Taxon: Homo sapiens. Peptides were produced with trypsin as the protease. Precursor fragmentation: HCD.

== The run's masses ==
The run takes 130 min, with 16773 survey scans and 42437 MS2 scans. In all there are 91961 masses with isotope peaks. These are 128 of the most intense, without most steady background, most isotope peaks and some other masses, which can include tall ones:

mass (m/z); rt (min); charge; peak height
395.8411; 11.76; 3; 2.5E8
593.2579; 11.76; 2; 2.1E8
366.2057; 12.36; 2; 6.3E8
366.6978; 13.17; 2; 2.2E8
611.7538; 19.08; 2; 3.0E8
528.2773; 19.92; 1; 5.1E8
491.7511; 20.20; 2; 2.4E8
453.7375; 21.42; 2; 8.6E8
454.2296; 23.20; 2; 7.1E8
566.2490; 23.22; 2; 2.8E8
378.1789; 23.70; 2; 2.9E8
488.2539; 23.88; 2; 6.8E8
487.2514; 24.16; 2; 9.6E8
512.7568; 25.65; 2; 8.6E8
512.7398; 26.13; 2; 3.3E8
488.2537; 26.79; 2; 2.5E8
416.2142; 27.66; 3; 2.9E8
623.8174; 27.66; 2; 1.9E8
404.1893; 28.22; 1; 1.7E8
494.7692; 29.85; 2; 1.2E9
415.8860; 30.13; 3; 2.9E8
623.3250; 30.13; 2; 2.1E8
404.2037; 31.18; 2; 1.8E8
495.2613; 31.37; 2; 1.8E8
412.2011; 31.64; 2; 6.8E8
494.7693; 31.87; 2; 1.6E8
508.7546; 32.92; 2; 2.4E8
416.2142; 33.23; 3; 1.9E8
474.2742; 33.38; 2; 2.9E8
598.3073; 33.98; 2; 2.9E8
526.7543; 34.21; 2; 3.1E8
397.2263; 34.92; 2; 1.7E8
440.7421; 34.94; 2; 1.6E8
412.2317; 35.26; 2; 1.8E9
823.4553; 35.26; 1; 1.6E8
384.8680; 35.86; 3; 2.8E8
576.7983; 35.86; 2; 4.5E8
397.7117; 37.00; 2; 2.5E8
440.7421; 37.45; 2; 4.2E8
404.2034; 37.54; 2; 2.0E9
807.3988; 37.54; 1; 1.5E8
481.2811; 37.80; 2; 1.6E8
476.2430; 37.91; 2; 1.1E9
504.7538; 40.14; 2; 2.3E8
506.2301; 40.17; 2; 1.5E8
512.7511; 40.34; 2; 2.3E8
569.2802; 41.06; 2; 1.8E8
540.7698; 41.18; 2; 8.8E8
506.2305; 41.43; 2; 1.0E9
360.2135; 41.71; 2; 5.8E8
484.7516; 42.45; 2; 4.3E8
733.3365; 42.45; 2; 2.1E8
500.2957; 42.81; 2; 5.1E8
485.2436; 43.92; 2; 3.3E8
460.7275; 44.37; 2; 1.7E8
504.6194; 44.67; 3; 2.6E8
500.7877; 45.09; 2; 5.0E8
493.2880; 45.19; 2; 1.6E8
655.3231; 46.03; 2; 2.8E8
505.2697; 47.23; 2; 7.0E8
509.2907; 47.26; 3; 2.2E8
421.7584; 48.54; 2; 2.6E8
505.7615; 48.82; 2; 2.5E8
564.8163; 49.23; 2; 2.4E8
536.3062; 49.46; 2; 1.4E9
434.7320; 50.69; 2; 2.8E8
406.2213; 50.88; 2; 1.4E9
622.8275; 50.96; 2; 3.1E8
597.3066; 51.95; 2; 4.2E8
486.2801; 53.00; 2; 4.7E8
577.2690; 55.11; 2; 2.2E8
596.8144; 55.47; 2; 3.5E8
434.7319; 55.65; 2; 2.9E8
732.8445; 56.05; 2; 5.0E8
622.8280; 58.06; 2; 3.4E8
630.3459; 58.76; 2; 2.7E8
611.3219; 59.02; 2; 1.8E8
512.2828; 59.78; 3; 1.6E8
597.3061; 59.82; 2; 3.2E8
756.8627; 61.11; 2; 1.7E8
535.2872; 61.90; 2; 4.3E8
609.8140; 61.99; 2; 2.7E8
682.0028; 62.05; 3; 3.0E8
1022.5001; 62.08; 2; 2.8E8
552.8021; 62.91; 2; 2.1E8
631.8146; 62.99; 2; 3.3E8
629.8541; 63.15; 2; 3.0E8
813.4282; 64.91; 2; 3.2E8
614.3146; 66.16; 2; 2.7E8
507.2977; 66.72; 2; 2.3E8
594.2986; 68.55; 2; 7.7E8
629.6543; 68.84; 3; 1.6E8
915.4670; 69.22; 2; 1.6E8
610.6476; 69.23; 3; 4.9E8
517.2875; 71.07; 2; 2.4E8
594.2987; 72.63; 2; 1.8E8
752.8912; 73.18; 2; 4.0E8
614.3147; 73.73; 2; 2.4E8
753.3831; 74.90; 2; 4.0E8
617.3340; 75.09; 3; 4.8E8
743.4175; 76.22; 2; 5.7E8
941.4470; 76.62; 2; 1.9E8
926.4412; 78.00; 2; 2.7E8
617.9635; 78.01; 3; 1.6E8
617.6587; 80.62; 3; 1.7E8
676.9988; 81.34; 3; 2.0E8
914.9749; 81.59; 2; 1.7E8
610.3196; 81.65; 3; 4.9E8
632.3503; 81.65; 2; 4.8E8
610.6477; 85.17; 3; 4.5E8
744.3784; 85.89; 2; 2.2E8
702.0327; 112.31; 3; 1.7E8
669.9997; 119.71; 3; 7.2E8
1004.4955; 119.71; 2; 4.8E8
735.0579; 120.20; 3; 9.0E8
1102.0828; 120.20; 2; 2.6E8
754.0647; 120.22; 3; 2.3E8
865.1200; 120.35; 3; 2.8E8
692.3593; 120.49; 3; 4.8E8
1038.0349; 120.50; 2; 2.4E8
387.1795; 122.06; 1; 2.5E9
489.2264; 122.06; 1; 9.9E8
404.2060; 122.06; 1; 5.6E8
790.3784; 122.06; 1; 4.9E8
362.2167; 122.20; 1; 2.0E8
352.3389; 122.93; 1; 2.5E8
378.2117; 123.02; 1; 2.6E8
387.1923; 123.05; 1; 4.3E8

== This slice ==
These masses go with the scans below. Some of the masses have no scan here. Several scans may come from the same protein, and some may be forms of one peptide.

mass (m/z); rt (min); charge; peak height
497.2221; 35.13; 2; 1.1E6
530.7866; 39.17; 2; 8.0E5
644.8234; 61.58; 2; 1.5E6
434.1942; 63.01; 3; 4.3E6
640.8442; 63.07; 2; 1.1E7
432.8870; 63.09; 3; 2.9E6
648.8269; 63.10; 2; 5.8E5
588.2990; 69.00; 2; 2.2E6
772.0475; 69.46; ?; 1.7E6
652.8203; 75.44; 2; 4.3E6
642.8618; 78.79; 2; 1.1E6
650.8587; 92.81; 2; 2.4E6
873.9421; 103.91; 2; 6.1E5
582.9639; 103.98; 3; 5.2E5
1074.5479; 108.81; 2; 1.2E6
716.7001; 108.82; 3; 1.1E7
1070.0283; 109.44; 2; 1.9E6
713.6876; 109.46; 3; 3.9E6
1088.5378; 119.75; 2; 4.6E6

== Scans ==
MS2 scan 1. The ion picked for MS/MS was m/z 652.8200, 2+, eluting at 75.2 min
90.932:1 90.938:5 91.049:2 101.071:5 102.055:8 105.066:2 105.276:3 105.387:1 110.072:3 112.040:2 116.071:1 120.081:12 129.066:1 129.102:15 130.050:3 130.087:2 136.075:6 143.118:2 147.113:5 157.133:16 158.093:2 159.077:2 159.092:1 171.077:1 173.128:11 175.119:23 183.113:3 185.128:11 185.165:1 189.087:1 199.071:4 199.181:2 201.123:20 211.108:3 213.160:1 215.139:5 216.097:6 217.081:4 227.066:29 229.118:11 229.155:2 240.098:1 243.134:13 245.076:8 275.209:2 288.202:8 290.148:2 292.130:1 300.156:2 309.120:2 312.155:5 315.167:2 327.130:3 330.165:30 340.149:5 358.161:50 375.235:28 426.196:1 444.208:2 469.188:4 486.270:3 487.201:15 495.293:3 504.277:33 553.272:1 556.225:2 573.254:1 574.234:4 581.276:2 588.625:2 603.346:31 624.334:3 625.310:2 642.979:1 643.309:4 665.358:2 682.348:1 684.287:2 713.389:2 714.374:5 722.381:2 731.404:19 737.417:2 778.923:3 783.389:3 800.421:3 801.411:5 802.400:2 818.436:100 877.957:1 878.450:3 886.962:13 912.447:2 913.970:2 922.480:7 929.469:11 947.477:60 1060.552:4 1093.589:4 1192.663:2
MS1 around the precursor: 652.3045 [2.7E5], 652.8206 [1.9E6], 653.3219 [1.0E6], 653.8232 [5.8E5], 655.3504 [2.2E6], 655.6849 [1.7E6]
What each peak is: y1+ +R = 175.119, y2+ +L = 288.202, y3+ +S = 375.235, y4+ +E = 504.277, y5+ +V = 603.346, y6+ +Q = 731.404, y7+ +S = 818.436, y8+ +E = 947.477, y9+ +L = 1060.552, b1+ +(+42.01)-S = 130.050, b2+ +D = 245.076, b3+ +L = 358.161, b4+ +E = 487.201, b5+ +S = 574.234, y1-NH3+ = 158.093, y4-H2O+ = 486.270, y6-H2O+ = 713.389, y6-NH3+ = 714.374, y7-H2O+ = 800.421, y7-NH3+ = 801.411, y8-H2O+ = 929.469, b2-H2O+ = 227.066, b3-H2O+ = 340.149, b4-H2O+ = 469.188, b5-H2O+ = 556.225, b6-H2O+ = 684.287, a1+ = 102.055, a2+ = 217.081, a3+ = 330.165, internal SL-CO = 173.128, internal SL-H2O = 183.113, internal SL = 201.123, internal LE-CO = 215.139, internal SQ = 216.097, internal DL = 229.118, internal LE = 243.134, internal SQV = 315.167, internal ESQV = 444.208, imm. Q = 101.071
Peptide call: (+42.01)-SDLESQVESLR
Confidence: strong
Close rivals: none
Source protein: Keratin, type I cuticular Ha4 (KRT34, O76011) (or a close relative)

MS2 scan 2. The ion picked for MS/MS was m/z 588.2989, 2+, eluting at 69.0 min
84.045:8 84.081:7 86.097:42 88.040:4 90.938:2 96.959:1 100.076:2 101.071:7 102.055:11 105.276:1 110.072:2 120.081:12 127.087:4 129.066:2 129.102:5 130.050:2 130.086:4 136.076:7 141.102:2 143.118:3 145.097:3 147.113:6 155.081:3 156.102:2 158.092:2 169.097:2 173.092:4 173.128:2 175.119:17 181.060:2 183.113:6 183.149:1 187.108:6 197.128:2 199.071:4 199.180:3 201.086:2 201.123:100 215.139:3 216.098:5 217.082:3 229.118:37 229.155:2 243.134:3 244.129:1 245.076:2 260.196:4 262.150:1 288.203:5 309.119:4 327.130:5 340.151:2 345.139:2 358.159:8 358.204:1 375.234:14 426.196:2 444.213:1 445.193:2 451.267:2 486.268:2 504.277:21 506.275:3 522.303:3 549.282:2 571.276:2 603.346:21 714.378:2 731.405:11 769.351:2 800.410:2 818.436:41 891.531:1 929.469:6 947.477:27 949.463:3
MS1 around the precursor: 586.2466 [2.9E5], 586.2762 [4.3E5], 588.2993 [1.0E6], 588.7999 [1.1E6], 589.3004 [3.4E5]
Against scan 1, the neutral mass is about 129.04 Da lighter. Recurring here: that scan's y1+, y2+, y3+, y4+, y5+, y6+, y7+ and y8+. Shifted by that mass: that scan's b3+ to 229.118 (b2+ here), b4+ to 358.159 (b3+ here), b5+ to 445.193 (b4+ here).
What each peak is: y1+ +R = 175.119, y2+ +L = 288.203, y3+ +S = 375.234, y4+ +E = 504.277, y5+ +V = 603.346, y6+ +Q = 731.405, y7+ +S = 818.436, y8+ +E = 947.477, b2+ +DL = 229.118, b3+ +E = 358.159, b4+ +S = 445.193, y1-NH3+ = 158.092, y3-NH3+ = 358.204, y4-H2O+ = 486.268, y6-NH3+ = 714.378, y8-H2O+ = 929.469, b3-H2O+ = 340.151, a1+ = 88.040, a2+ = 201.123, internal ES-H2O = 199.071, internal LE-CO = 215.139, internal SQ = 216.098, internal ES = 217.082, internal LE = 243.134, internal ESQ-H2O = 327.130, internal ESQ = 345.139, imm. E-H2O = 84.045, imm. L/I = 86.097, imm. Q = 101.071, imm. E = 102.055
Peptide call: DLESQVESLR
Confidence: very strong
Close rivals: none
Source protein: Keratin, type I cuticular Ha4 (KRT34, O76011) (or a close relative)

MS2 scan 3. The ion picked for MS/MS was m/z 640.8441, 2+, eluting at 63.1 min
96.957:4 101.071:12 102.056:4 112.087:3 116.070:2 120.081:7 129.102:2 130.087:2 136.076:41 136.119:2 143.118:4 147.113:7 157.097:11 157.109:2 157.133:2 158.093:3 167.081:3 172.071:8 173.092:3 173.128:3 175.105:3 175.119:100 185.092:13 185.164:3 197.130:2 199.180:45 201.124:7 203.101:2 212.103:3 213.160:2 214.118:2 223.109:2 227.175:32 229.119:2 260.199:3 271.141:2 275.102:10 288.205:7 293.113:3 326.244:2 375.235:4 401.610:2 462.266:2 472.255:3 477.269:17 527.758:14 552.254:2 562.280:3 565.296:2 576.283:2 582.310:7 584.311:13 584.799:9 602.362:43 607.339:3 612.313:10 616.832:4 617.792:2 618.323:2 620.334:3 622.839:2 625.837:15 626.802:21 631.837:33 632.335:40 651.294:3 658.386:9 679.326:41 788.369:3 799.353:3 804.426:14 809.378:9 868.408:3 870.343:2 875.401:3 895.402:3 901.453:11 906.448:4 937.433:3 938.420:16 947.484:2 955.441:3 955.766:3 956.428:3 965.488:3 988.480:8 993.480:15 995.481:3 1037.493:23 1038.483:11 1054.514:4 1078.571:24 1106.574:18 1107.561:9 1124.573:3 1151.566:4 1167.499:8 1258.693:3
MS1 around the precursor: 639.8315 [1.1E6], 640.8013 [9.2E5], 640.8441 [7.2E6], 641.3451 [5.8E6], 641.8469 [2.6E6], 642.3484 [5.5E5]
What each peak is: y1+ +R = 175.119, y2+ +I = 288.205, y3+ +S = 375.235, y5+ +IN = 602.362, y7+ +SD = 804.426, y8+ +E(+21.98) = 955.441, y9+ +V = 1054.514, y9++ = 527.758, y10++ +L = 584.311, b2+ +LL = 227.175, b3+ +V = 326.244, b4+ +E(+21.98) = 477.269, b6+ +SD = 679.326, b8+ +IN = 906.448, b9+ +S = 993.480, b10+ +I = 1106.574, y1-H2O+ = 157.109, y1-NH3+ = 158.093, y4-NH3+ = 472.255, y8-H2O+ = 937.433, y8-NH3+ = 938.420, y9-NH3+ = 1037.493, a2+ = 199.180, a9+ = 965.488, a10+ = 1078.571, parent-H2O++ = 631.837, parent-NH3++ = 632.335, internal SI-CO = 173.128, internal LV-CO = 185.164, internal SI = 201.124, internal LV = 213.160, internal DI = 229.119, imm. R-NH3 = 112.087
Peptide call: LLVESDINSIR + a sodium ion in place of a proton (+21.982 Da) (site open)
Confidence: strong
Close rivals: none
Source protein: Keratin, type I cuticular Ha4 (KRT34, O76011) (or a close relative)

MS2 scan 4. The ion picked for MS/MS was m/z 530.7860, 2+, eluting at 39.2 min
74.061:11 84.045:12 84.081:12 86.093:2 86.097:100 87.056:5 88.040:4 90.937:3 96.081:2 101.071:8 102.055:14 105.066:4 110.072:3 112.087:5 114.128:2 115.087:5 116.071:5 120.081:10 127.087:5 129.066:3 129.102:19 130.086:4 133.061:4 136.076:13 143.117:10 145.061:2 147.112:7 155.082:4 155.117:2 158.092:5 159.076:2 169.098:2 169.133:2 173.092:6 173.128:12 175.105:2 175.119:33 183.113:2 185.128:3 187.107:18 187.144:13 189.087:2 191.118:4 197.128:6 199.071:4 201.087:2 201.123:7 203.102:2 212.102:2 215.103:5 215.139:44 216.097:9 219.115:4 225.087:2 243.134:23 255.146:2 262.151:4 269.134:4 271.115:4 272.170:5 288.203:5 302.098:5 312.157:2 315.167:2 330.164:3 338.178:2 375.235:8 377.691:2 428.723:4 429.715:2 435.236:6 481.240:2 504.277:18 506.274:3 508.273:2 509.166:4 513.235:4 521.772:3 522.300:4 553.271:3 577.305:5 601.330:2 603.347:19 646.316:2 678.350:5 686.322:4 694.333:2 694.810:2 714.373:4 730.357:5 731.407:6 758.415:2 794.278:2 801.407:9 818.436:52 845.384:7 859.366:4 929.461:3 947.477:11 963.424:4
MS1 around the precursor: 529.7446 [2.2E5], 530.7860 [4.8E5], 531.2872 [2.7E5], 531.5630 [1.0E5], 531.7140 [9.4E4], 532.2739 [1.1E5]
Relative to scan 2, the neutral mass is about 115.03 Da lighter. Shared peaks include that scan's y1+, y2+, y3+, y4+, y5+, y6+, y7+ and y8+. Moved by the same mass: scan 2's b3+ to 243.134 (b2+ here), b4+ to 330.164 (b3+ here).
What each peak is: y1+ +R = 175.119, y2+ +L = 288.203, y3+ +S = 375.235, y4+ +E = 504.277, y5+ +V = 603.347, y6+ +Q = 731.407, y7+ +S = 818.436, y8+ +E = 947.477, b2+ +LE = 243.134, b3+ +S = 330.164, y1-NH3+ = 158.092, y6-NH3+ = 714.373, y7-NH3+ = 801.407, y8-H2O+ = 929.461, b3-H2O+ = 312.157, a2+ = 215.139, internal SL-CO = 173.128, internal SL-H2O = 183.113, internal SL = 201.123, internal SQ = 216.097, internal SQV = 315.167, imm. E-H2O = 84.045, imm. L/I = 86.097, imm. Q = 101.071, imm. E = 102.055, imm. R-NH3 = 112.087
Peptide call: LESQVESLR
Confidence: very strong
Close rivals: none
Source protein: Keratin, type I cuticular Ha4 (KRT34, O76011) (or a close relative)

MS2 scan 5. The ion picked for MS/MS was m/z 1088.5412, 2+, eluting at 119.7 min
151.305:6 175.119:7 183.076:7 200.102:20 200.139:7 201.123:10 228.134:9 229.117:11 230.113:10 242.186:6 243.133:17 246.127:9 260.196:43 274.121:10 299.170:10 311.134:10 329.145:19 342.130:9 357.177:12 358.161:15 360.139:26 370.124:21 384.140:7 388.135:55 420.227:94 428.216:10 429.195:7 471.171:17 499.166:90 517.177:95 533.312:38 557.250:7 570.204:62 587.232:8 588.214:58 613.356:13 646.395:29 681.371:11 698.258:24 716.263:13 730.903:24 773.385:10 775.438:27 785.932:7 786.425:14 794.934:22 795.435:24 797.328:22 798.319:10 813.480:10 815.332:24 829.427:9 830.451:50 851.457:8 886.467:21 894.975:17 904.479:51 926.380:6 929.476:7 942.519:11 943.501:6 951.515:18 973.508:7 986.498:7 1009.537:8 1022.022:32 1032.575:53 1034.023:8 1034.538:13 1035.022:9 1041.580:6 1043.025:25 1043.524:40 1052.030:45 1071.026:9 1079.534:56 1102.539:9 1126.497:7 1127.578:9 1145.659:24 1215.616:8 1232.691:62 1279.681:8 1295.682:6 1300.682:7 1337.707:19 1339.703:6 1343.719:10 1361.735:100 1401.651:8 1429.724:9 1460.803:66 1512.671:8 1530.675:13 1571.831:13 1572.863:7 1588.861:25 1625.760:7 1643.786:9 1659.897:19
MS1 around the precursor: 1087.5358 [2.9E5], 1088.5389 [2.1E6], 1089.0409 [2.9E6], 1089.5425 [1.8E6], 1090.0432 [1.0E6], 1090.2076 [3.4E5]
What each peak is: y2+ +LK = 260.196, y3+ +C(+57.02) = 420.227, y4+ +I = 533.312, y5+ +L = 646.395, y6+ +E = 775.438, y7+ +E = 904.479, y16++ = 973.508, b12+ = 1401.651, b13+ +E = 1530.675, b14+ +L = 1643.786, y2-H2O+ = 242.186, y7-H2O+ = 886.467, y17-H2O++ = 1022.022, b13-H2O+ = 1512.671, b14-H2O+ = 1625.760, parent-H2O++ = 1079.534, internal QVE = 357.177, internal DLE = 358.161
Peptide call: (+27.99)-SDLESQVESLREELIC(+57.02)LK
Confidence: very weak
Close rivals: S(+27.99)DLESQVESLREELIC(+57.02)LK, very weak
Localization is not certain.
Source protein: Keratin, type I cuticular Ha4 (KRT34, O76011) (or a close relative), if the peptide is right

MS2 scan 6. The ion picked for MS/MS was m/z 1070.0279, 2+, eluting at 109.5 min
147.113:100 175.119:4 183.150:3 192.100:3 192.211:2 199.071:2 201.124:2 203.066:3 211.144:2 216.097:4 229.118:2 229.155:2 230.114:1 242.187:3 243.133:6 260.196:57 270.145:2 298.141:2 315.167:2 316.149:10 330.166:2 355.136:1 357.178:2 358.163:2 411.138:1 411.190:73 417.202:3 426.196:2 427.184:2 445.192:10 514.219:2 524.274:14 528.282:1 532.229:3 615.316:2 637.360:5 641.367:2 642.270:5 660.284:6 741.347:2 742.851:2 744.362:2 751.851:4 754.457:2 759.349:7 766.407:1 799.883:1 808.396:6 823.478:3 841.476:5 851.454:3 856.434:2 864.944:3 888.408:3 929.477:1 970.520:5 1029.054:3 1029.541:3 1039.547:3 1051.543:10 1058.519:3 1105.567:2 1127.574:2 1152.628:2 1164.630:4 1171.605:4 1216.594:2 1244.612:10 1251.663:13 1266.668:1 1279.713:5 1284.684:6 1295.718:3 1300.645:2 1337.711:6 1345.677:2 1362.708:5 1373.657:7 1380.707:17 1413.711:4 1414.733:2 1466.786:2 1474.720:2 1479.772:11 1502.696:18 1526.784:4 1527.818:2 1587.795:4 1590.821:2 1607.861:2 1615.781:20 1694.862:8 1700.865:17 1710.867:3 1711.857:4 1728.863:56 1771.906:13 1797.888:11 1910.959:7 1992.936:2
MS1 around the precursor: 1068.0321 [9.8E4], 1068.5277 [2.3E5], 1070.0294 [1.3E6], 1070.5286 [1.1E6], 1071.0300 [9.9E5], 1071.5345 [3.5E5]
What each peak is: y1+ +K = 147.113, y2+ +L = 260.196, y3+ +C(+47.98) = 411.190, y4+ +I = 524.274, y5+ +L = 637.360, y6+ +E = 766.407, y8+ +RE = 1051.543, y9+ +L = 1164.630, y10+ +S = 1251.663, y11+ +E = 1380.707, y12+ +V = 1479.772, y14+ +SQ = 1694.862, b2+ +SD = 203.066, b3+ +L = 316.149, b4+ +E = 445.192, b5+ +S = 532.229, b6+ +Q = 660.284, b7+ +V = 759.349, b11+ = 1244.612, b12+ +E = 1373.657, b13+ +E = 1502.696, b13++ = 751.851, b14+ +L = 1615.781, b14++ = 808.396, b15+ +I = 1728.863, b15++ = 864.944, b17+ +C(+47.98)L = 1992.936, y2-H2O+ = 242.187, y11-H2O+ = 1362.708, y13-NH3+ = 1590.821, b3-H2O+ = 298.141, b4-H2O+ = 427.184, b5-H2O+ = 514.219, b6-H2O+ = 642.270, b7-H2O+ = 741.347, b13-H2O++ = 742.851, b14-NH3++ = 799.883, b15-H2O+ = 1710.867, b15-NH3+ = 1711.857, a14+ = 1587.795, a15+ = 1700.865, internal SL = 201.124, internal SQ = 216.097, internal DL = 229.118, internal LE = 243.133, internal SQV = 315.167, internal LES = 330.166, internal QVE = 357.178, internal DLE = 358.163
Peptide call: SDLESQVESLREELIC(+47.98)LK
Confidence: strong
Close rivals: none
Source protein: Keratin, type I cuticular Ha4 (KRT34, O76011) (or a close relative)

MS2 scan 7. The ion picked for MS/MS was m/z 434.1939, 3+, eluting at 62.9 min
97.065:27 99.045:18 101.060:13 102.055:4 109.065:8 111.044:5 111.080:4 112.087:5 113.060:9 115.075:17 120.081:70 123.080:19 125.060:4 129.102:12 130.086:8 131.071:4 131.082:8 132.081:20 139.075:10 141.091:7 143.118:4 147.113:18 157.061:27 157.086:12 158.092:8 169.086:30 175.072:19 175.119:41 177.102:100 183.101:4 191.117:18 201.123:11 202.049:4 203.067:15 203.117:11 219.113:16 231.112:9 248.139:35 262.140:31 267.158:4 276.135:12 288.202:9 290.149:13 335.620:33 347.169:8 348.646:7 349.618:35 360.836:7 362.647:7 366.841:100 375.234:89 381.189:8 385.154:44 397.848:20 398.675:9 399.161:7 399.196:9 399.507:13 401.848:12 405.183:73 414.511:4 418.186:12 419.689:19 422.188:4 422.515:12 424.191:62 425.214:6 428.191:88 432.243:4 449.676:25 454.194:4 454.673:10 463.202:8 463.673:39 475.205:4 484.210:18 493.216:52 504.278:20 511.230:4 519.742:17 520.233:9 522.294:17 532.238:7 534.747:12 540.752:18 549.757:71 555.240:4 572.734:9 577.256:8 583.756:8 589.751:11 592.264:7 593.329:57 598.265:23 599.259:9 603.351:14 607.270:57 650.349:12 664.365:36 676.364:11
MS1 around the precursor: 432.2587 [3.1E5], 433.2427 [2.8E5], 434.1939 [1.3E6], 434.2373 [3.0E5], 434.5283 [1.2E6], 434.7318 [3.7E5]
Against scan 1, this peptide measures about 4.07 Da lighter. Recurring here: that scan's y1+, y2+, y3+, y4+ and y5+.
What each peak is: y1+ +R = 175.119, y2+ +L = 288.202, y3+ +S = 375.234, y4+ +E = 504.278, y5+ +V = 603.351, y8++ +E(+37.95)SQ = 493.216, y9++ +L = 549.757, y9+++ = 366.841, y10++ +D = 607.270, y10+++ = 405.183, b2+ +SD = 203.067, y1-NH3+ = 158.092, y8-H2O++ = 484.210, y9-H2O++ = 540.752, y10-H2O++ = 598.265, a2+ = 175.072, parent-H2O+++ = 428.191, imm. E = 102.055, imm. R-NH3 = 112.087
Peptide call: SDLESQVESLR with a calcium ion in place of two protons (+37.947 Da); the site is not settled
Confidence: strong
Close rivals: none
Source protein: Keratin, type I cuticular Ha4 (KRT34, O76011) (or a close relative)

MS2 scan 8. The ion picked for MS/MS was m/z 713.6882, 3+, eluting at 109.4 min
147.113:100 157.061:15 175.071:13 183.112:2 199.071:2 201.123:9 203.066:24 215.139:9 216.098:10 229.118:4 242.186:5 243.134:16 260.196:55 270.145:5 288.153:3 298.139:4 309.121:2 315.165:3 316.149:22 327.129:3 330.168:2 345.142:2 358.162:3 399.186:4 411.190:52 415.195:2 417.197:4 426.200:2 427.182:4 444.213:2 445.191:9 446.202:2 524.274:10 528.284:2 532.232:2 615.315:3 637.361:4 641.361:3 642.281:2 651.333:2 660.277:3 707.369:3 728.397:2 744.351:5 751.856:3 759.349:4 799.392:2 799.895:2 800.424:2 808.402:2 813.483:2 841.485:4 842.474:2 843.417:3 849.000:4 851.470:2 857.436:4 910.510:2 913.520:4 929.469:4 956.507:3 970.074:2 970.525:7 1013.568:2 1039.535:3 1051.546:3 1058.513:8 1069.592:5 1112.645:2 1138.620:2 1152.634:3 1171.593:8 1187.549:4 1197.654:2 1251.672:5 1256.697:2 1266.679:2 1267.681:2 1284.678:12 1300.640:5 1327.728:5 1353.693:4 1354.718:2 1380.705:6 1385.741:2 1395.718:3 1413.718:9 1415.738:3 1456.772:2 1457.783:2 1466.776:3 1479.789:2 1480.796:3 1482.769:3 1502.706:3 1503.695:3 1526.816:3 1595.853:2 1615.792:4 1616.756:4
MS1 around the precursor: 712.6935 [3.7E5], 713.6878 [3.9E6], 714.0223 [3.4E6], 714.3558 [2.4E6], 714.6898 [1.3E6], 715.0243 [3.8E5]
Same neutral mass as scan 6, in a different charge state and at about the same time. Recurring here: scan 6's y2+, y3+, y4+, y5+, y8+, y10+, y11+ and y12+.
What each peak is: y1+ +K = 147.113, y2+ +L = 260.196, y3+ +C(+47.98) = 411.190, y4+ +I = 524.274, y5+ +L = 637.361, y8+ +REE = 1051.546, y10+ +SL = 1251.672, y11+ +E = 1380.705, y12+ +V = 1479.789, b2+ +SD = 203.066, b3+ +L = 316.149, b4+ +E = 445.191, b5+ +S = 532.232, b6+ +Q = 660.277, b7+ +V = 759.349, b13+ = 1502.706, b13++ = 751.856, b14+ +L = 1615.792, b14++ = 808.402, y2-H2O+ = 242.186, b3-H2O+ = 298.139, b4-H2O+ = 427.182, b6-H2O+ = 642.281, b14-H2O++ = 799.392, b14-NH3++ = 799.895, a2+ = 175.071, a3+ = 288.153, a4+ = 417.197, internal SL-H2O = 183.112, internal SL = 201.123, internal LE-CO = 215.139, internal SQ = 216.098, internal DL = 229.118, internal LE = 243.134, internal SQV = 315.165, internal ESQ-H2O = 327.129, internal LES = 330.168, internal ESQ = 345.142, internal DLE = 358.162, internal REE = 415.195, internal ESQV = 444.213, y12+ 13C = 1480.796
Peptide call: SDLESQVESLREELIC(+47.98)LK
Confidence: strong
Close rivals: none
Source protein: Keratin, type I cuticular Ha4 (KRT34, O76011) (or a close relative)

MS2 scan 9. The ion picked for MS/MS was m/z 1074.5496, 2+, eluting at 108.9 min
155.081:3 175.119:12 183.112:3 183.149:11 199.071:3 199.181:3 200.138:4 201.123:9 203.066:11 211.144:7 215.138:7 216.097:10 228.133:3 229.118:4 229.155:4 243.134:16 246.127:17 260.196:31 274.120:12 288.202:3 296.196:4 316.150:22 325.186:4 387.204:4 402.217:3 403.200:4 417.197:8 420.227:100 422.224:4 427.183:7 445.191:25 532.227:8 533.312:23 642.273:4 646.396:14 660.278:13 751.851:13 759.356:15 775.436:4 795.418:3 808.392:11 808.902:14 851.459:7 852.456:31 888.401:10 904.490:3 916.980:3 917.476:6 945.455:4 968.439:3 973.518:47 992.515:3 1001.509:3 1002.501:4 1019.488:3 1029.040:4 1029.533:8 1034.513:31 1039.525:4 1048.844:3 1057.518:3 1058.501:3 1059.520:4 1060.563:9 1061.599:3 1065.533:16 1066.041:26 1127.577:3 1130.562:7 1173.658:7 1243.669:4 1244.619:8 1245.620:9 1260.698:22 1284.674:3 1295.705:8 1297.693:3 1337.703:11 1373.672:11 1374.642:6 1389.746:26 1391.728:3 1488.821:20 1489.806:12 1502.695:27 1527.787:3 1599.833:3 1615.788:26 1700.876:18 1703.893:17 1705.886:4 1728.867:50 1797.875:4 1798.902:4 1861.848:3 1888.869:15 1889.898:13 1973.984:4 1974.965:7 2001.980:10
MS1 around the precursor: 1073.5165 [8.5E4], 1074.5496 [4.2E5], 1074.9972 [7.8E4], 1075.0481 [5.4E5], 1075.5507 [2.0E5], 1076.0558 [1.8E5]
Relative to scan 8, this peptide measures about 9.04 Da heavier. The peaks in common include that scan's b5+, b6+, b7+, b13+, b13++, b14+, b14++ and y2+. Shifted by that mass: that scan's y3+ to 420.227, y4+ to 533.312, y5+ to 646.396, y10+ to 1260.698, y11+ to 1389.746.
What each peak is: y2+ +LK = 260.196, y3+ +C(+57.02) = 420.227, y4+ +I = 533.312, y5+ +L = 646.396, y6+ +E = 775.436, y7+ +E = 904.490, y8+ +R = 1060.563, y9+ +L = 1173.658, y10+ +S = 1260.698, y11+ +E = 1389.746, y12+ +V = 1488.821, y14+ +SQ = 1703.893, y14++ = 852.456, y15++ +E = 916.980, y16++ +L = 973.518, b2+ +SD = 203.066, b3+ +L = 316.150, b4+ +E = 445.191, b5+ +S = 532.227, b6+ +Q = 660.278, b7+ +V = 759.356, b8+ +E = 888.401, b11+ +SLR = 1244.619, b12+ +E = 1373.672, b13+ +E = 1502.695, b13++ = 751.851, b14+ +L = 1615.788, b14++ = 808.392, b15+ +I = 1728.867, b16+ +C(+57.02) = 1888.869, b17+ +L = 2001.980, b17++ = 1001.509, y3-H2O+ = 402.217, y3-NH3+ = 403.200, y10-NH3+ = 1243.669, y13-NH3+ = 1599.833, b4-H2O+ = 427.183, b6-H2O+ = 642.273, a4+ = 417.197, a15+ = 1700.876, a17+ = 1973.984, parent-H2O++ = 1065.533, parent-NH3++ = 1066.041, internal SL-H2O = 183.112, internal QV-CO = 200.138, internal SL = 201.123, internal LE-CO = 215.138, internal SQ = 216.097, internal QV = 228.133, internal DL = 229.118, internal LE = 243.134, internal IC(+57.02)-CO = 246.127, internal IC(+57.02) = 274.120, internal LIC(+57.02) = 387.204, y15++ 13C = 917.476, b11+ 13C = 1245.620
Peptide call: SDLESQVESLREELIC(+57.02)LK
Confidence: very strong
Close rivals: none
Source protein: Keratin, type I cuticular Ha4 (KRT34, O76011) (or a close relative)

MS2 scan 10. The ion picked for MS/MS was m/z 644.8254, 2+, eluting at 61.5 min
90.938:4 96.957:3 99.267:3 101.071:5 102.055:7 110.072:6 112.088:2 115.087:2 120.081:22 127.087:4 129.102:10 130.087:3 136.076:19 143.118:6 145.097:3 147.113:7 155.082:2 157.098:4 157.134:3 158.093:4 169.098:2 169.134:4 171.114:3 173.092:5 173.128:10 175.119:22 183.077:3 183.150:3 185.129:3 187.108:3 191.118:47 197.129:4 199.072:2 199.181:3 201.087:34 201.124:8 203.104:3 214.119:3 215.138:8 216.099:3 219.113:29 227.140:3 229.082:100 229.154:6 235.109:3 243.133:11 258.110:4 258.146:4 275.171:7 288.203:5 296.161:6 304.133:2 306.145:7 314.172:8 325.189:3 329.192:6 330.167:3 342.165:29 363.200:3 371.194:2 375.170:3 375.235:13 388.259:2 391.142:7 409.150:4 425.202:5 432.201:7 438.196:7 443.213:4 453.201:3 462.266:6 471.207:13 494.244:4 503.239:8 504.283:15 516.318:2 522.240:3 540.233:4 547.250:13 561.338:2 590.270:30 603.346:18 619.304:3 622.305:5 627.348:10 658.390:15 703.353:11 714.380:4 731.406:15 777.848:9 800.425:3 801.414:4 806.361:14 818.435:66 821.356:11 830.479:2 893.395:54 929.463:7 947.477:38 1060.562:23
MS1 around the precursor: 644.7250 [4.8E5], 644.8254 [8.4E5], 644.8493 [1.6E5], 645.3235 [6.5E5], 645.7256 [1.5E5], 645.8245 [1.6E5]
Compared with scan 7, the neutral mass is about 11.92 Da lighter. Recurring here: scan 7's y1+, y2+, y3+ and y5+.
What each peak is: y1+ +R = 175.119, y2+ +L = 288.203, y3+ +S = 375.235, y5+ +VE = 603.346, y6+ +Q = 731.406, y7+ +S = 818.435, y8+ +E = 947.477, y9+ +L = 1060.562, b2+ +(+26.02)-SD = 229.082, b3+ +L = 342.165, b4+ +E = 471.207, y1-NH3+ = 158.093, y6-NH3+ = 714.380, y7-H2O+ = 800.425, y7-NH3+ = 801.414, y8-H2O+ = 929.463, b4-H2O+ = 453.201, b5-H2O+ = 540.233, a2+ = 201.087, a3+ = 314.172, a4+ = 443.213, internal SL-CO = 173.128, internal SL = 201.124, internal LE-CO = 215.138, internal SQ = 216.099, internal LE = 243.133, internal LES = 330.167, imm. Q = 101.071, imm. E = 102.055, imm. R-NH3 = 112.088
Peptide call: (+26.02)-SDLESQVESLR
Confidence: strong
Close rivals: none
Source protein: Keratin, type I cuticular Ha4 (KRT34, O76011) (or a close relative)

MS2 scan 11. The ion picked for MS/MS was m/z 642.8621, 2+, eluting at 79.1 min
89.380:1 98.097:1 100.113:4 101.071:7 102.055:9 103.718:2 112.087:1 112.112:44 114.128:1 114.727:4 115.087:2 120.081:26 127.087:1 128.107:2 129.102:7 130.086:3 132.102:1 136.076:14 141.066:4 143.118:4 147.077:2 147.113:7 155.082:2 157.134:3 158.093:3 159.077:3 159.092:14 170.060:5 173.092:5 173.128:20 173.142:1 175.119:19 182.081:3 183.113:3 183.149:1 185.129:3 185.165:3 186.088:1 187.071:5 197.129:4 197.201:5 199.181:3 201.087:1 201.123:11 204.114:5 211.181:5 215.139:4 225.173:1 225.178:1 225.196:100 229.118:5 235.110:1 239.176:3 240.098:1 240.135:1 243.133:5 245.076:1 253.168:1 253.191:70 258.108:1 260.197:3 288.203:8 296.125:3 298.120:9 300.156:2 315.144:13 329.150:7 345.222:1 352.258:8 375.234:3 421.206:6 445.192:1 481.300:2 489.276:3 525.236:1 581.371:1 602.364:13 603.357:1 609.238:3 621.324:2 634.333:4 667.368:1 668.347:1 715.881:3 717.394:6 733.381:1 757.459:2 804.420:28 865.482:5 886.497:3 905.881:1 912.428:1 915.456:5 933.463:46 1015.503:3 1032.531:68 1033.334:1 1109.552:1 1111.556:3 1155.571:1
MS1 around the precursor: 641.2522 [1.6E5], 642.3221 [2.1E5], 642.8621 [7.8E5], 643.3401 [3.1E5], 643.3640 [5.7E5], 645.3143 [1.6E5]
Relative to scan 3, the neutral mass is about 4.04 Da heavier. The peaks in common include that scan's y1+, y2+, y3+, y5+ and y7+. Moved by the same mass: that scan's b4+ to 481.300.
What each peak is: y1+ +R = 175.119, y2+ +I = 288.203, y3+ +S = 375.234, y4+ +N = 489.276, y5+ +I = 602.364, y6+ +D = 717.394, y7+ +S = 804.420, y8+ +E = 933.463, y9+ +V = 1032.531, b2+ +(+26.02)-LL = 253.191, b3+ +V = 352.258, b4+ +E = 481.300, y1-NH3+ = 158.093, y8-H2O+ = 915.456, y9-NH3+ = 1015.503, a1+ = 112.112, a2+ = 225.196, internal SI-CO = 173.128, internal SI-H2O = 183.113, internal SI = 201.123, internal VE = 229.118, internal ESDI = 445.192, imm. E = 102.055, imm. R-NH3 = 112.087
Peptide call: (+26.02)-LLVESDINSIR
Confidence: moderate
Close rivals: none
Source protein: Keratin, type I cuticular Ha4 (KRT34, O76011) (or a close relative), if the peptide is right

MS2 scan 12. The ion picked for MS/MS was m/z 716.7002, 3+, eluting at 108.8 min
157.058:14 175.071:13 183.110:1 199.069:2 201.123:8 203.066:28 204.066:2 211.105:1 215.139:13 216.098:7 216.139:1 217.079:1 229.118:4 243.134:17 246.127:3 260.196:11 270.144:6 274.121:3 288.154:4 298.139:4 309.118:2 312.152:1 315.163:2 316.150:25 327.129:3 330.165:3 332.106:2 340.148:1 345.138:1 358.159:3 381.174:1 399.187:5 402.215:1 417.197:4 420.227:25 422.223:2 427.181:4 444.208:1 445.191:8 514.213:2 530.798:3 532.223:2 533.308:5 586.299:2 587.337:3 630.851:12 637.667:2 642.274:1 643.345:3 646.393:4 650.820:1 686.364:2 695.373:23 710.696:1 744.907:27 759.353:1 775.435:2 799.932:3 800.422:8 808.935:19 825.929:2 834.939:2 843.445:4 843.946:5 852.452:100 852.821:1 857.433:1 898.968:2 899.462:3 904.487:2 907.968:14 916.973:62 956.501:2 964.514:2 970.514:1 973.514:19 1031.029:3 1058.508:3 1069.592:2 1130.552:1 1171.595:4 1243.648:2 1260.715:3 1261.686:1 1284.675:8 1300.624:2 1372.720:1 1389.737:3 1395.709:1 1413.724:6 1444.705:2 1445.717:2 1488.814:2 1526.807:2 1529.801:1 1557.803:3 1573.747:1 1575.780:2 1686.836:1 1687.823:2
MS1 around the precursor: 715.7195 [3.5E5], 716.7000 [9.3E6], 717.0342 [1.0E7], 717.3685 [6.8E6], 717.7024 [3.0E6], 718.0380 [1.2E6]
Same neutral mass as scan 9, in a different charge state and at about the same time. The peaks in common include scan 9's y5+, y6+, y7+, y11+, y12+, y14++, y15++ and y16++.
What each peak is: y2+ +LK = 260.196, y3+ +C(+57.02) = 420.227, y4+ +I = 533.308, y5+ +L = 646.393, y6+ +E = 775.435, y7+ +E = 904.487, y8++ +R = 530.798, y9++ +L = 587.337, y10++ +S = 630.851, y11+ +E = 1389.737, y11++ = 695.373, y12+ +V = 1488.814, y12++ = 744.907, y13++ +Q = 808.935, y14++ +S = 852.452, y15++ +E = 916.973, y16++ +L = 973.514, y17++ +D = 1031.029, b2+ +SD = 203.066, b3+ +L = 316.150, b4+ +E = 445.191, b5+ +S = 532.223, b7+ +QV = 759.353, y3-H2O+ = 402.215, y11-NH3+ = 1372.720, y11-H2O++ = 686.364, y13-H2O++ = 799.932, y13-NH3++ = 800.422, y14-H2O++ = 843.445, y14-NH3++ = 843.946, y15-H2O++ = 907.968, y16-H2O++ = 964.514, b3-H2O+ = 298.139, b4-H2O+ = 427.181, b5-H2O+ = 514.213, b6-H2O+ = 642.274, a2+ = 175.071, a3+ = 288.154, a4+ = 417.197, parent-H2O+++ = 710.696, internal SL = 201.123, internal LE-CO = 215.139, internal SQ = 216.098, internal DL = 229.118, internal LE = 243.134, internal IC(+57.02)-CO = 246.127, internal IC(+57.02) = 274.121, internal LES-H2O = 312.152, internal SQV = 315.163, internal ESQ-H2O = 327.129, internal LES = 330.165, internal DLE-H2O = 340.148, internal ESQ = 345.138, internal DLE = 358.159, internal ESQV = 444.208, internal LE-CO 13C = 216.139
Peptide call: SDLESQVESLREELIC(+57.02)LK
Confidence: very strong
Close rivals: none
Source protein: Keratin, type I cuticular Ha4 (KRT34, O76011) (or a close relative)

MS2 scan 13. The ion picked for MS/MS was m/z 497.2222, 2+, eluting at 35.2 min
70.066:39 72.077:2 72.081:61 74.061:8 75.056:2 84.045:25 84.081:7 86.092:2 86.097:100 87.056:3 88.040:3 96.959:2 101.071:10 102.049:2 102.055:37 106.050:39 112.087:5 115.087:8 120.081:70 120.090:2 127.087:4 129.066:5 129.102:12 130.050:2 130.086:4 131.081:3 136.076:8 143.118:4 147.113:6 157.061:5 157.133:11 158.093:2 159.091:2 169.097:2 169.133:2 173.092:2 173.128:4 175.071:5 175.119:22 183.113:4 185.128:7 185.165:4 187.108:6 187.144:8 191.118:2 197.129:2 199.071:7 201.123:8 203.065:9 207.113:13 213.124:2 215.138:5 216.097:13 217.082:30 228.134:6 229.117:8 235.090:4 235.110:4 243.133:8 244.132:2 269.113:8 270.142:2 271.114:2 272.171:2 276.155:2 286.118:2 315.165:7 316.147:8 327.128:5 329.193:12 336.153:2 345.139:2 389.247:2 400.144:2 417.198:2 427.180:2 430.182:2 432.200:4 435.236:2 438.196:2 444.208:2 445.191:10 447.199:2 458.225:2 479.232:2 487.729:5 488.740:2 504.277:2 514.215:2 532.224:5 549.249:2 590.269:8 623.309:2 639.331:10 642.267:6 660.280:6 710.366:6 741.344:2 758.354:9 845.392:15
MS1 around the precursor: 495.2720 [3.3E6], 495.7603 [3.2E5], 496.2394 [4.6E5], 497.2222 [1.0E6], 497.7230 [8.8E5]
Against scan 12, this peptide measures about 1154.65 Da lighter. Recurring here: that scan's b2+, b3+, b4+ and b5+. Shifted by that mass: that scan's y11+ to 235.090 (y2+ here).
What each peak is: y1+ +S = 106.050, y2+ +E = 235.090, y5+ +SQV = 549.249, b2+ +SD = 203.065, b3+ +L = 316.147, b4+ +E = 445.191, b5+ +S = 532.224, b6+ +Q = 660.280, y1-H2O+ = 88.040, y2-H2O+ = 217.082, y4-H2O+ = 444.208, b4-H2O+ = 427.180, b5-H2O+ = 514.215, b6-H2O+ = 642.267, b7-H2O+ = 741.344, a2+ = 175.071, a4+ = 417.198, internal SQV = 315.165, internal ESQ-H2O = 327.128, internal ESQ = 345.139, internal LESQ = 458.225, imm. V = 72.081, imm. E-H2O = 84.045, imm. L/I = 86.097, imm. Q = 101.071, imm. E = 102.055
Peptide call: SDLESQVES
Confidence: very strong
Close rivals: none
Source protein: Keratin, type I cuticular Ha4 (KRT34, O76011) (or a close relative)

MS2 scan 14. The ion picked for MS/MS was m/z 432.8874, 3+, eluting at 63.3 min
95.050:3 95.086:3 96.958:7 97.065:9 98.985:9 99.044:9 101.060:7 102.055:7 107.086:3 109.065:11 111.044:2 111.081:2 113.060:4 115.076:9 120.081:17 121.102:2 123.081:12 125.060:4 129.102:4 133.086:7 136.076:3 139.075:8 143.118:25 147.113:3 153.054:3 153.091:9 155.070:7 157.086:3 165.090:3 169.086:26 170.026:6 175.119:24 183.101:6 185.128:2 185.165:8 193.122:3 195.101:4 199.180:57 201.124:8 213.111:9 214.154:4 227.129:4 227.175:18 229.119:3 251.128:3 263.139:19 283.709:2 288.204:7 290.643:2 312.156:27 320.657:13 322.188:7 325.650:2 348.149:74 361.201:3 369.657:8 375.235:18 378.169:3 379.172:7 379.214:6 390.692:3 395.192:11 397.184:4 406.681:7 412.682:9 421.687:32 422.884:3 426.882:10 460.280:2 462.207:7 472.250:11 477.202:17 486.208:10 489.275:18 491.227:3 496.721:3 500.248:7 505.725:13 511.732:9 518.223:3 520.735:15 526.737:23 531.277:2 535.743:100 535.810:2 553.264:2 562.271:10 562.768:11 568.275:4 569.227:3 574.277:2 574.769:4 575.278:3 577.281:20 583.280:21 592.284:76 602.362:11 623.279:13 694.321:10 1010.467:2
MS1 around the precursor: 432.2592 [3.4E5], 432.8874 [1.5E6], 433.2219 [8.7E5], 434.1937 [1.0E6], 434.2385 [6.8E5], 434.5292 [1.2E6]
Compared with scan 3, this peptide measures about 15.97 Da heavier. Shared peaks include scan 3's b2+, y1+, y2+, y3+ and y5+. Moved by the same mass, divided by the ion's charge: scan 3's y9++ to 535.743, y10++ to 592.284.
What each peak is: y1+ +R = 175.119, y2+ +I = 288.204, y3+ +S = 375.235, y4+ +N = 489.275, y5+ +I = 602.362, y6++ +D(+37.95) = 378.169, y7++ +S = 421.687, y8++ +E = 486.208, y9++ +V = 535.743, y10++ +L = 592.284, y10+++ = 395.192, b2+ +LL = 227.175, y4-NH3+ = 472.250, y6-NH3++ = 369.657, y7-H2O++ = 412.682, y8-H2O++ = 477.202, y9-H2O++ = 526.737, y10-H2O++ = 583.280, a2+ = 199.180, parent-H2O+++ = 426.882, internal SI = 201.124, internal VE = 229.119, imm. E = 102.055
Peptide call: LLVESDINSIR with a calcium ion in place of two protons (+37.947 Da); the site is not settled
Confidence: strong
Close rivals: none
Source protein: Keratin, type I cuticular Ha4 (KRT34, O76011) (or a close relative)

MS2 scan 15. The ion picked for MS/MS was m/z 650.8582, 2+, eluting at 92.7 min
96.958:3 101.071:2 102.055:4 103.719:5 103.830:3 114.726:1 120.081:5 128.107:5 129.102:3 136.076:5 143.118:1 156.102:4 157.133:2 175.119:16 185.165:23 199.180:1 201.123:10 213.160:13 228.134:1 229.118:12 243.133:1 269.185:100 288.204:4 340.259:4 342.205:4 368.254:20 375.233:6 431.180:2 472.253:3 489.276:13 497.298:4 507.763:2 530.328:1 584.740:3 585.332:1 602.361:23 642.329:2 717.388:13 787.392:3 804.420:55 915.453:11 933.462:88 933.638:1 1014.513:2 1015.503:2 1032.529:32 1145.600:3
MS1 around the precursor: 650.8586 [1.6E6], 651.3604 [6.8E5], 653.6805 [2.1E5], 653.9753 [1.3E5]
Compared with scan 14, the neutral mass is about 4.06 Da heavier. Recurring here: that scan's y1+, y2+, y3+, y4+ and y5+.
What each peak is: y1+ +R = 175.119, y2+ +I = 288.204, y3+ +S = 375.233, y4+ +N = 489.276, y5+ +I = 602.361, y6+ +D = 717.388, y7+ +S = 804.420, y8+ +E = 933.462, y9+ +V = 1032.529, b1+ +(+42.01)-L = 156.102, b2+ +L = 269.185, b3+ +V = 368.254, b4+ +E = 497.298, y4-NH3+ = 472.253, y5-NH3+ = 585.332, y7-NH3+ = 787.392, y8-H2O+ = 915.453, y9-H2O+ = 1014.513, y9-NH3+ = 1015.503, y9-H2O++ = 507.763, a1+ = 128.107, a3+ = 340.259, internal LV-CO = 185.165, internal SI = 201.123, internal LV = 213.160, internal IN = 228.134, internal VE = 229.118, internal LVE = 342.205, internal VESD = 431.180, imm. E = 102.055
Peptide call: (+42.01)-LLVESDINSIR
Confidence: strong
Close rivals: none
Source protein: Keratin, type I cuticular Ha4 (KRT34, O76011) (or a close relative)

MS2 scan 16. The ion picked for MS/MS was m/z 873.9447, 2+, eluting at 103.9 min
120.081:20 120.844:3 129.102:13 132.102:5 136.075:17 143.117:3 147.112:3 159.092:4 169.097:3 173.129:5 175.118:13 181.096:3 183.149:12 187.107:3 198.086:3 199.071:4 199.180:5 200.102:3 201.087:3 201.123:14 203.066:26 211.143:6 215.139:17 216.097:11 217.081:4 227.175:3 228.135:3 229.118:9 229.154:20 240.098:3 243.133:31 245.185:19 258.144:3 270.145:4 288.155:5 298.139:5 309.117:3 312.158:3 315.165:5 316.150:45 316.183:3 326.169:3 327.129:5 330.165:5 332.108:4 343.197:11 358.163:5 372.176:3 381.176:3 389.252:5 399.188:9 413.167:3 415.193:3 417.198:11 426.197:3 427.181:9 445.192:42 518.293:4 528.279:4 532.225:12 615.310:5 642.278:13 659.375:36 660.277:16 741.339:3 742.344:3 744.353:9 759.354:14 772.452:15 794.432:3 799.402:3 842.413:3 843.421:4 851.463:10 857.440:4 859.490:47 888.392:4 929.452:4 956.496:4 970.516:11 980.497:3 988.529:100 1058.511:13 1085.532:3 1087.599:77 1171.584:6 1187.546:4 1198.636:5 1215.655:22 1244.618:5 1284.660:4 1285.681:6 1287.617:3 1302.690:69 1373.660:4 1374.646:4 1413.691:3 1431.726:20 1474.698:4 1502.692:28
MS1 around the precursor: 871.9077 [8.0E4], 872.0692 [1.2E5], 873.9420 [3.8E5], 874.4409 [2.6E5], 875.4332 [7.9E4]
Compared with scan 12, the neutral mass is about 401.20 Da lighter. Recurring here: that scan's b2+, b3+, b4+, b5+ and b7+. Moved by the same mass: that scan's y4+ to 132.102 (y1+ here), y5+ to 245.185 (y2+ here), y11+ to 988.529 (y8+ here), y12+ to 1087.599 (y9+ here).
What each peak is: y1+ +I = 132.102, y2+ +L = 245.185, y5+ +REE = 659.375, y6+ +L = 772.452, y7+ +S = 859.490, y8+ +E = 988.529, y9+ +V = 1087.599, y10+ +Q = 1215.655, y11+ +S = 1302.690, y12+ +E = 1431.726, b2+ +SD = 203.066, b3+ +L = 316.150, b4+ +E = 445.192, b5+ +S = 532.225, b6+ +Q = 660.277, b7+ +V = 759.354, b8+ +E = 888.392, b11+ +SLR = 1244.618, b12+ +E = 1373.660, b13+ +E = 1502.692, y2-H2O+ = 227.175, y8-H2O+ = 970.516, y10-NH3+ = 1198.636, b3-H2O+ = 298.139, b4-H2O+ = 427.181, b6-H2O+ = 642.278, b7-H2O+ = 741.339, a3+ = 288.155, a4+ = 417.198, a13+ = 1474.698, internal SL-CO = 173.129, internal SQ-H2O = 198.086, internal ES-H2O = 199.071, internal SL = 201.123, internal LE-CO = 215.139, internal SQ = 216.097, internal ES = 217.081, internal QV = 228.135, internal DL = 229.118, internal LE = 243.133, internal SQV = 315.165, internal LES = 330.165, internal DLE = 358.163, internal EEL = 372.176, internal REE = 415.193, internal LREE = 528.279
Peptide call: SDLESQVESLREELI
Confidence: very strong
Close rivals: none
Source protein: Keratin, type I cuticular Ha4 (KRT34, O76011) (or a close relative)

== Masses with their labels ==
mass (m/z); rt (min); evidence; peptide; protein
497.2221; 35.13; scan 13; SDLESQVES; KRT34 (or a close relative)
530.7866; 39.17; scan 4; LESQVESLR; KRT34 (or a close relative)
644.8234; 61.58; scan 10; (+26.02)-SDLESQVESLR; KRT34 (or a close relative)
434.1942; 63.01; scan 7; SDLESQVESLR with a calcium ion in place of two protons (+37.947 Da); the site is not settled; KRT34 (or a close relative)
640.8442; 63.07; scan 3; LLVESDINSIR plus a sodium ion in place of a proton (+21.982 Da), site not determined; KRT34 (or a close relative)
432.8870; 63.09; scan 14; LLVESDINSIR with a calcium ion in place of two protons (+37.947 Da) (unlocalised); KRT34 (or a close relative)
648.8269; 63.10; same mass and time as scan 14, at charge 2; LLVESDINSIR and a calcium ion in place of two protons (+37.947 Da), position not fixed by the fragments; KRT34 (or a close relative)
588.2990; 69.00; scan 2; DLESQVESLR; KRT34 (or a close relative)
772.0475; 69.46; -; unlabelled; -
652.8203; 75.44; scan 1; (+42.01)-SDLESQVESLR; KRT34 (or a close relative)
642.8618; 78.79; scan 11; (+26.02)-LLVESDINSIR (uncertain); KRT34 (or a close relative), if the peptide is right
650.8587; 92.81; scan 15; (+42.01)-LLVESDINSIR; KRT34 (or a close relative)
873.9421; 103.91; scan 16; SDLESQVESLREELI; KRT34 (or a close relative)
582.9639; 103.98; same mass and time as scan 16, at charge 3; SDLESQVESLREELI; KRT34 (or a close relative)
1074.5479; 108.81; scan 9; SDLESQVESLREELIC(+57.02)LK; KRT34 (or a close relative)
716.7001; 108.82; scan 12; SDLESQVESLREELIC(+57.02)LK; KRT34 (or a close relative)
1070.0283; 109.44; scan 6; SDLESQVESLREELIC(+47.98)LK; KRT34 (or a close relative)
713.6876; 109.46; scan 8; SDLESQVESLREELIC(+47.98)LK; KRT34 (or a close relative)
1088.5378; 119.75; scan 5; (+27.99)-SDLESQVESLREELIC(+57.02)LK (only a guess); KRT34 (or a close relative), if the peptide is right

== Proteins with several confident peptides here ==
- Scans 1, 2, 3, 4, 6, 7, 8, 9, 10, 12, 13, 14, 15 and 16: 7 peptides of Keratin, type I cuticular Ha4 (KRT34, O76011). These scans cover residues 153-163 and 174-191 of its 394 residues. Scans 5 and 11 may belong here too.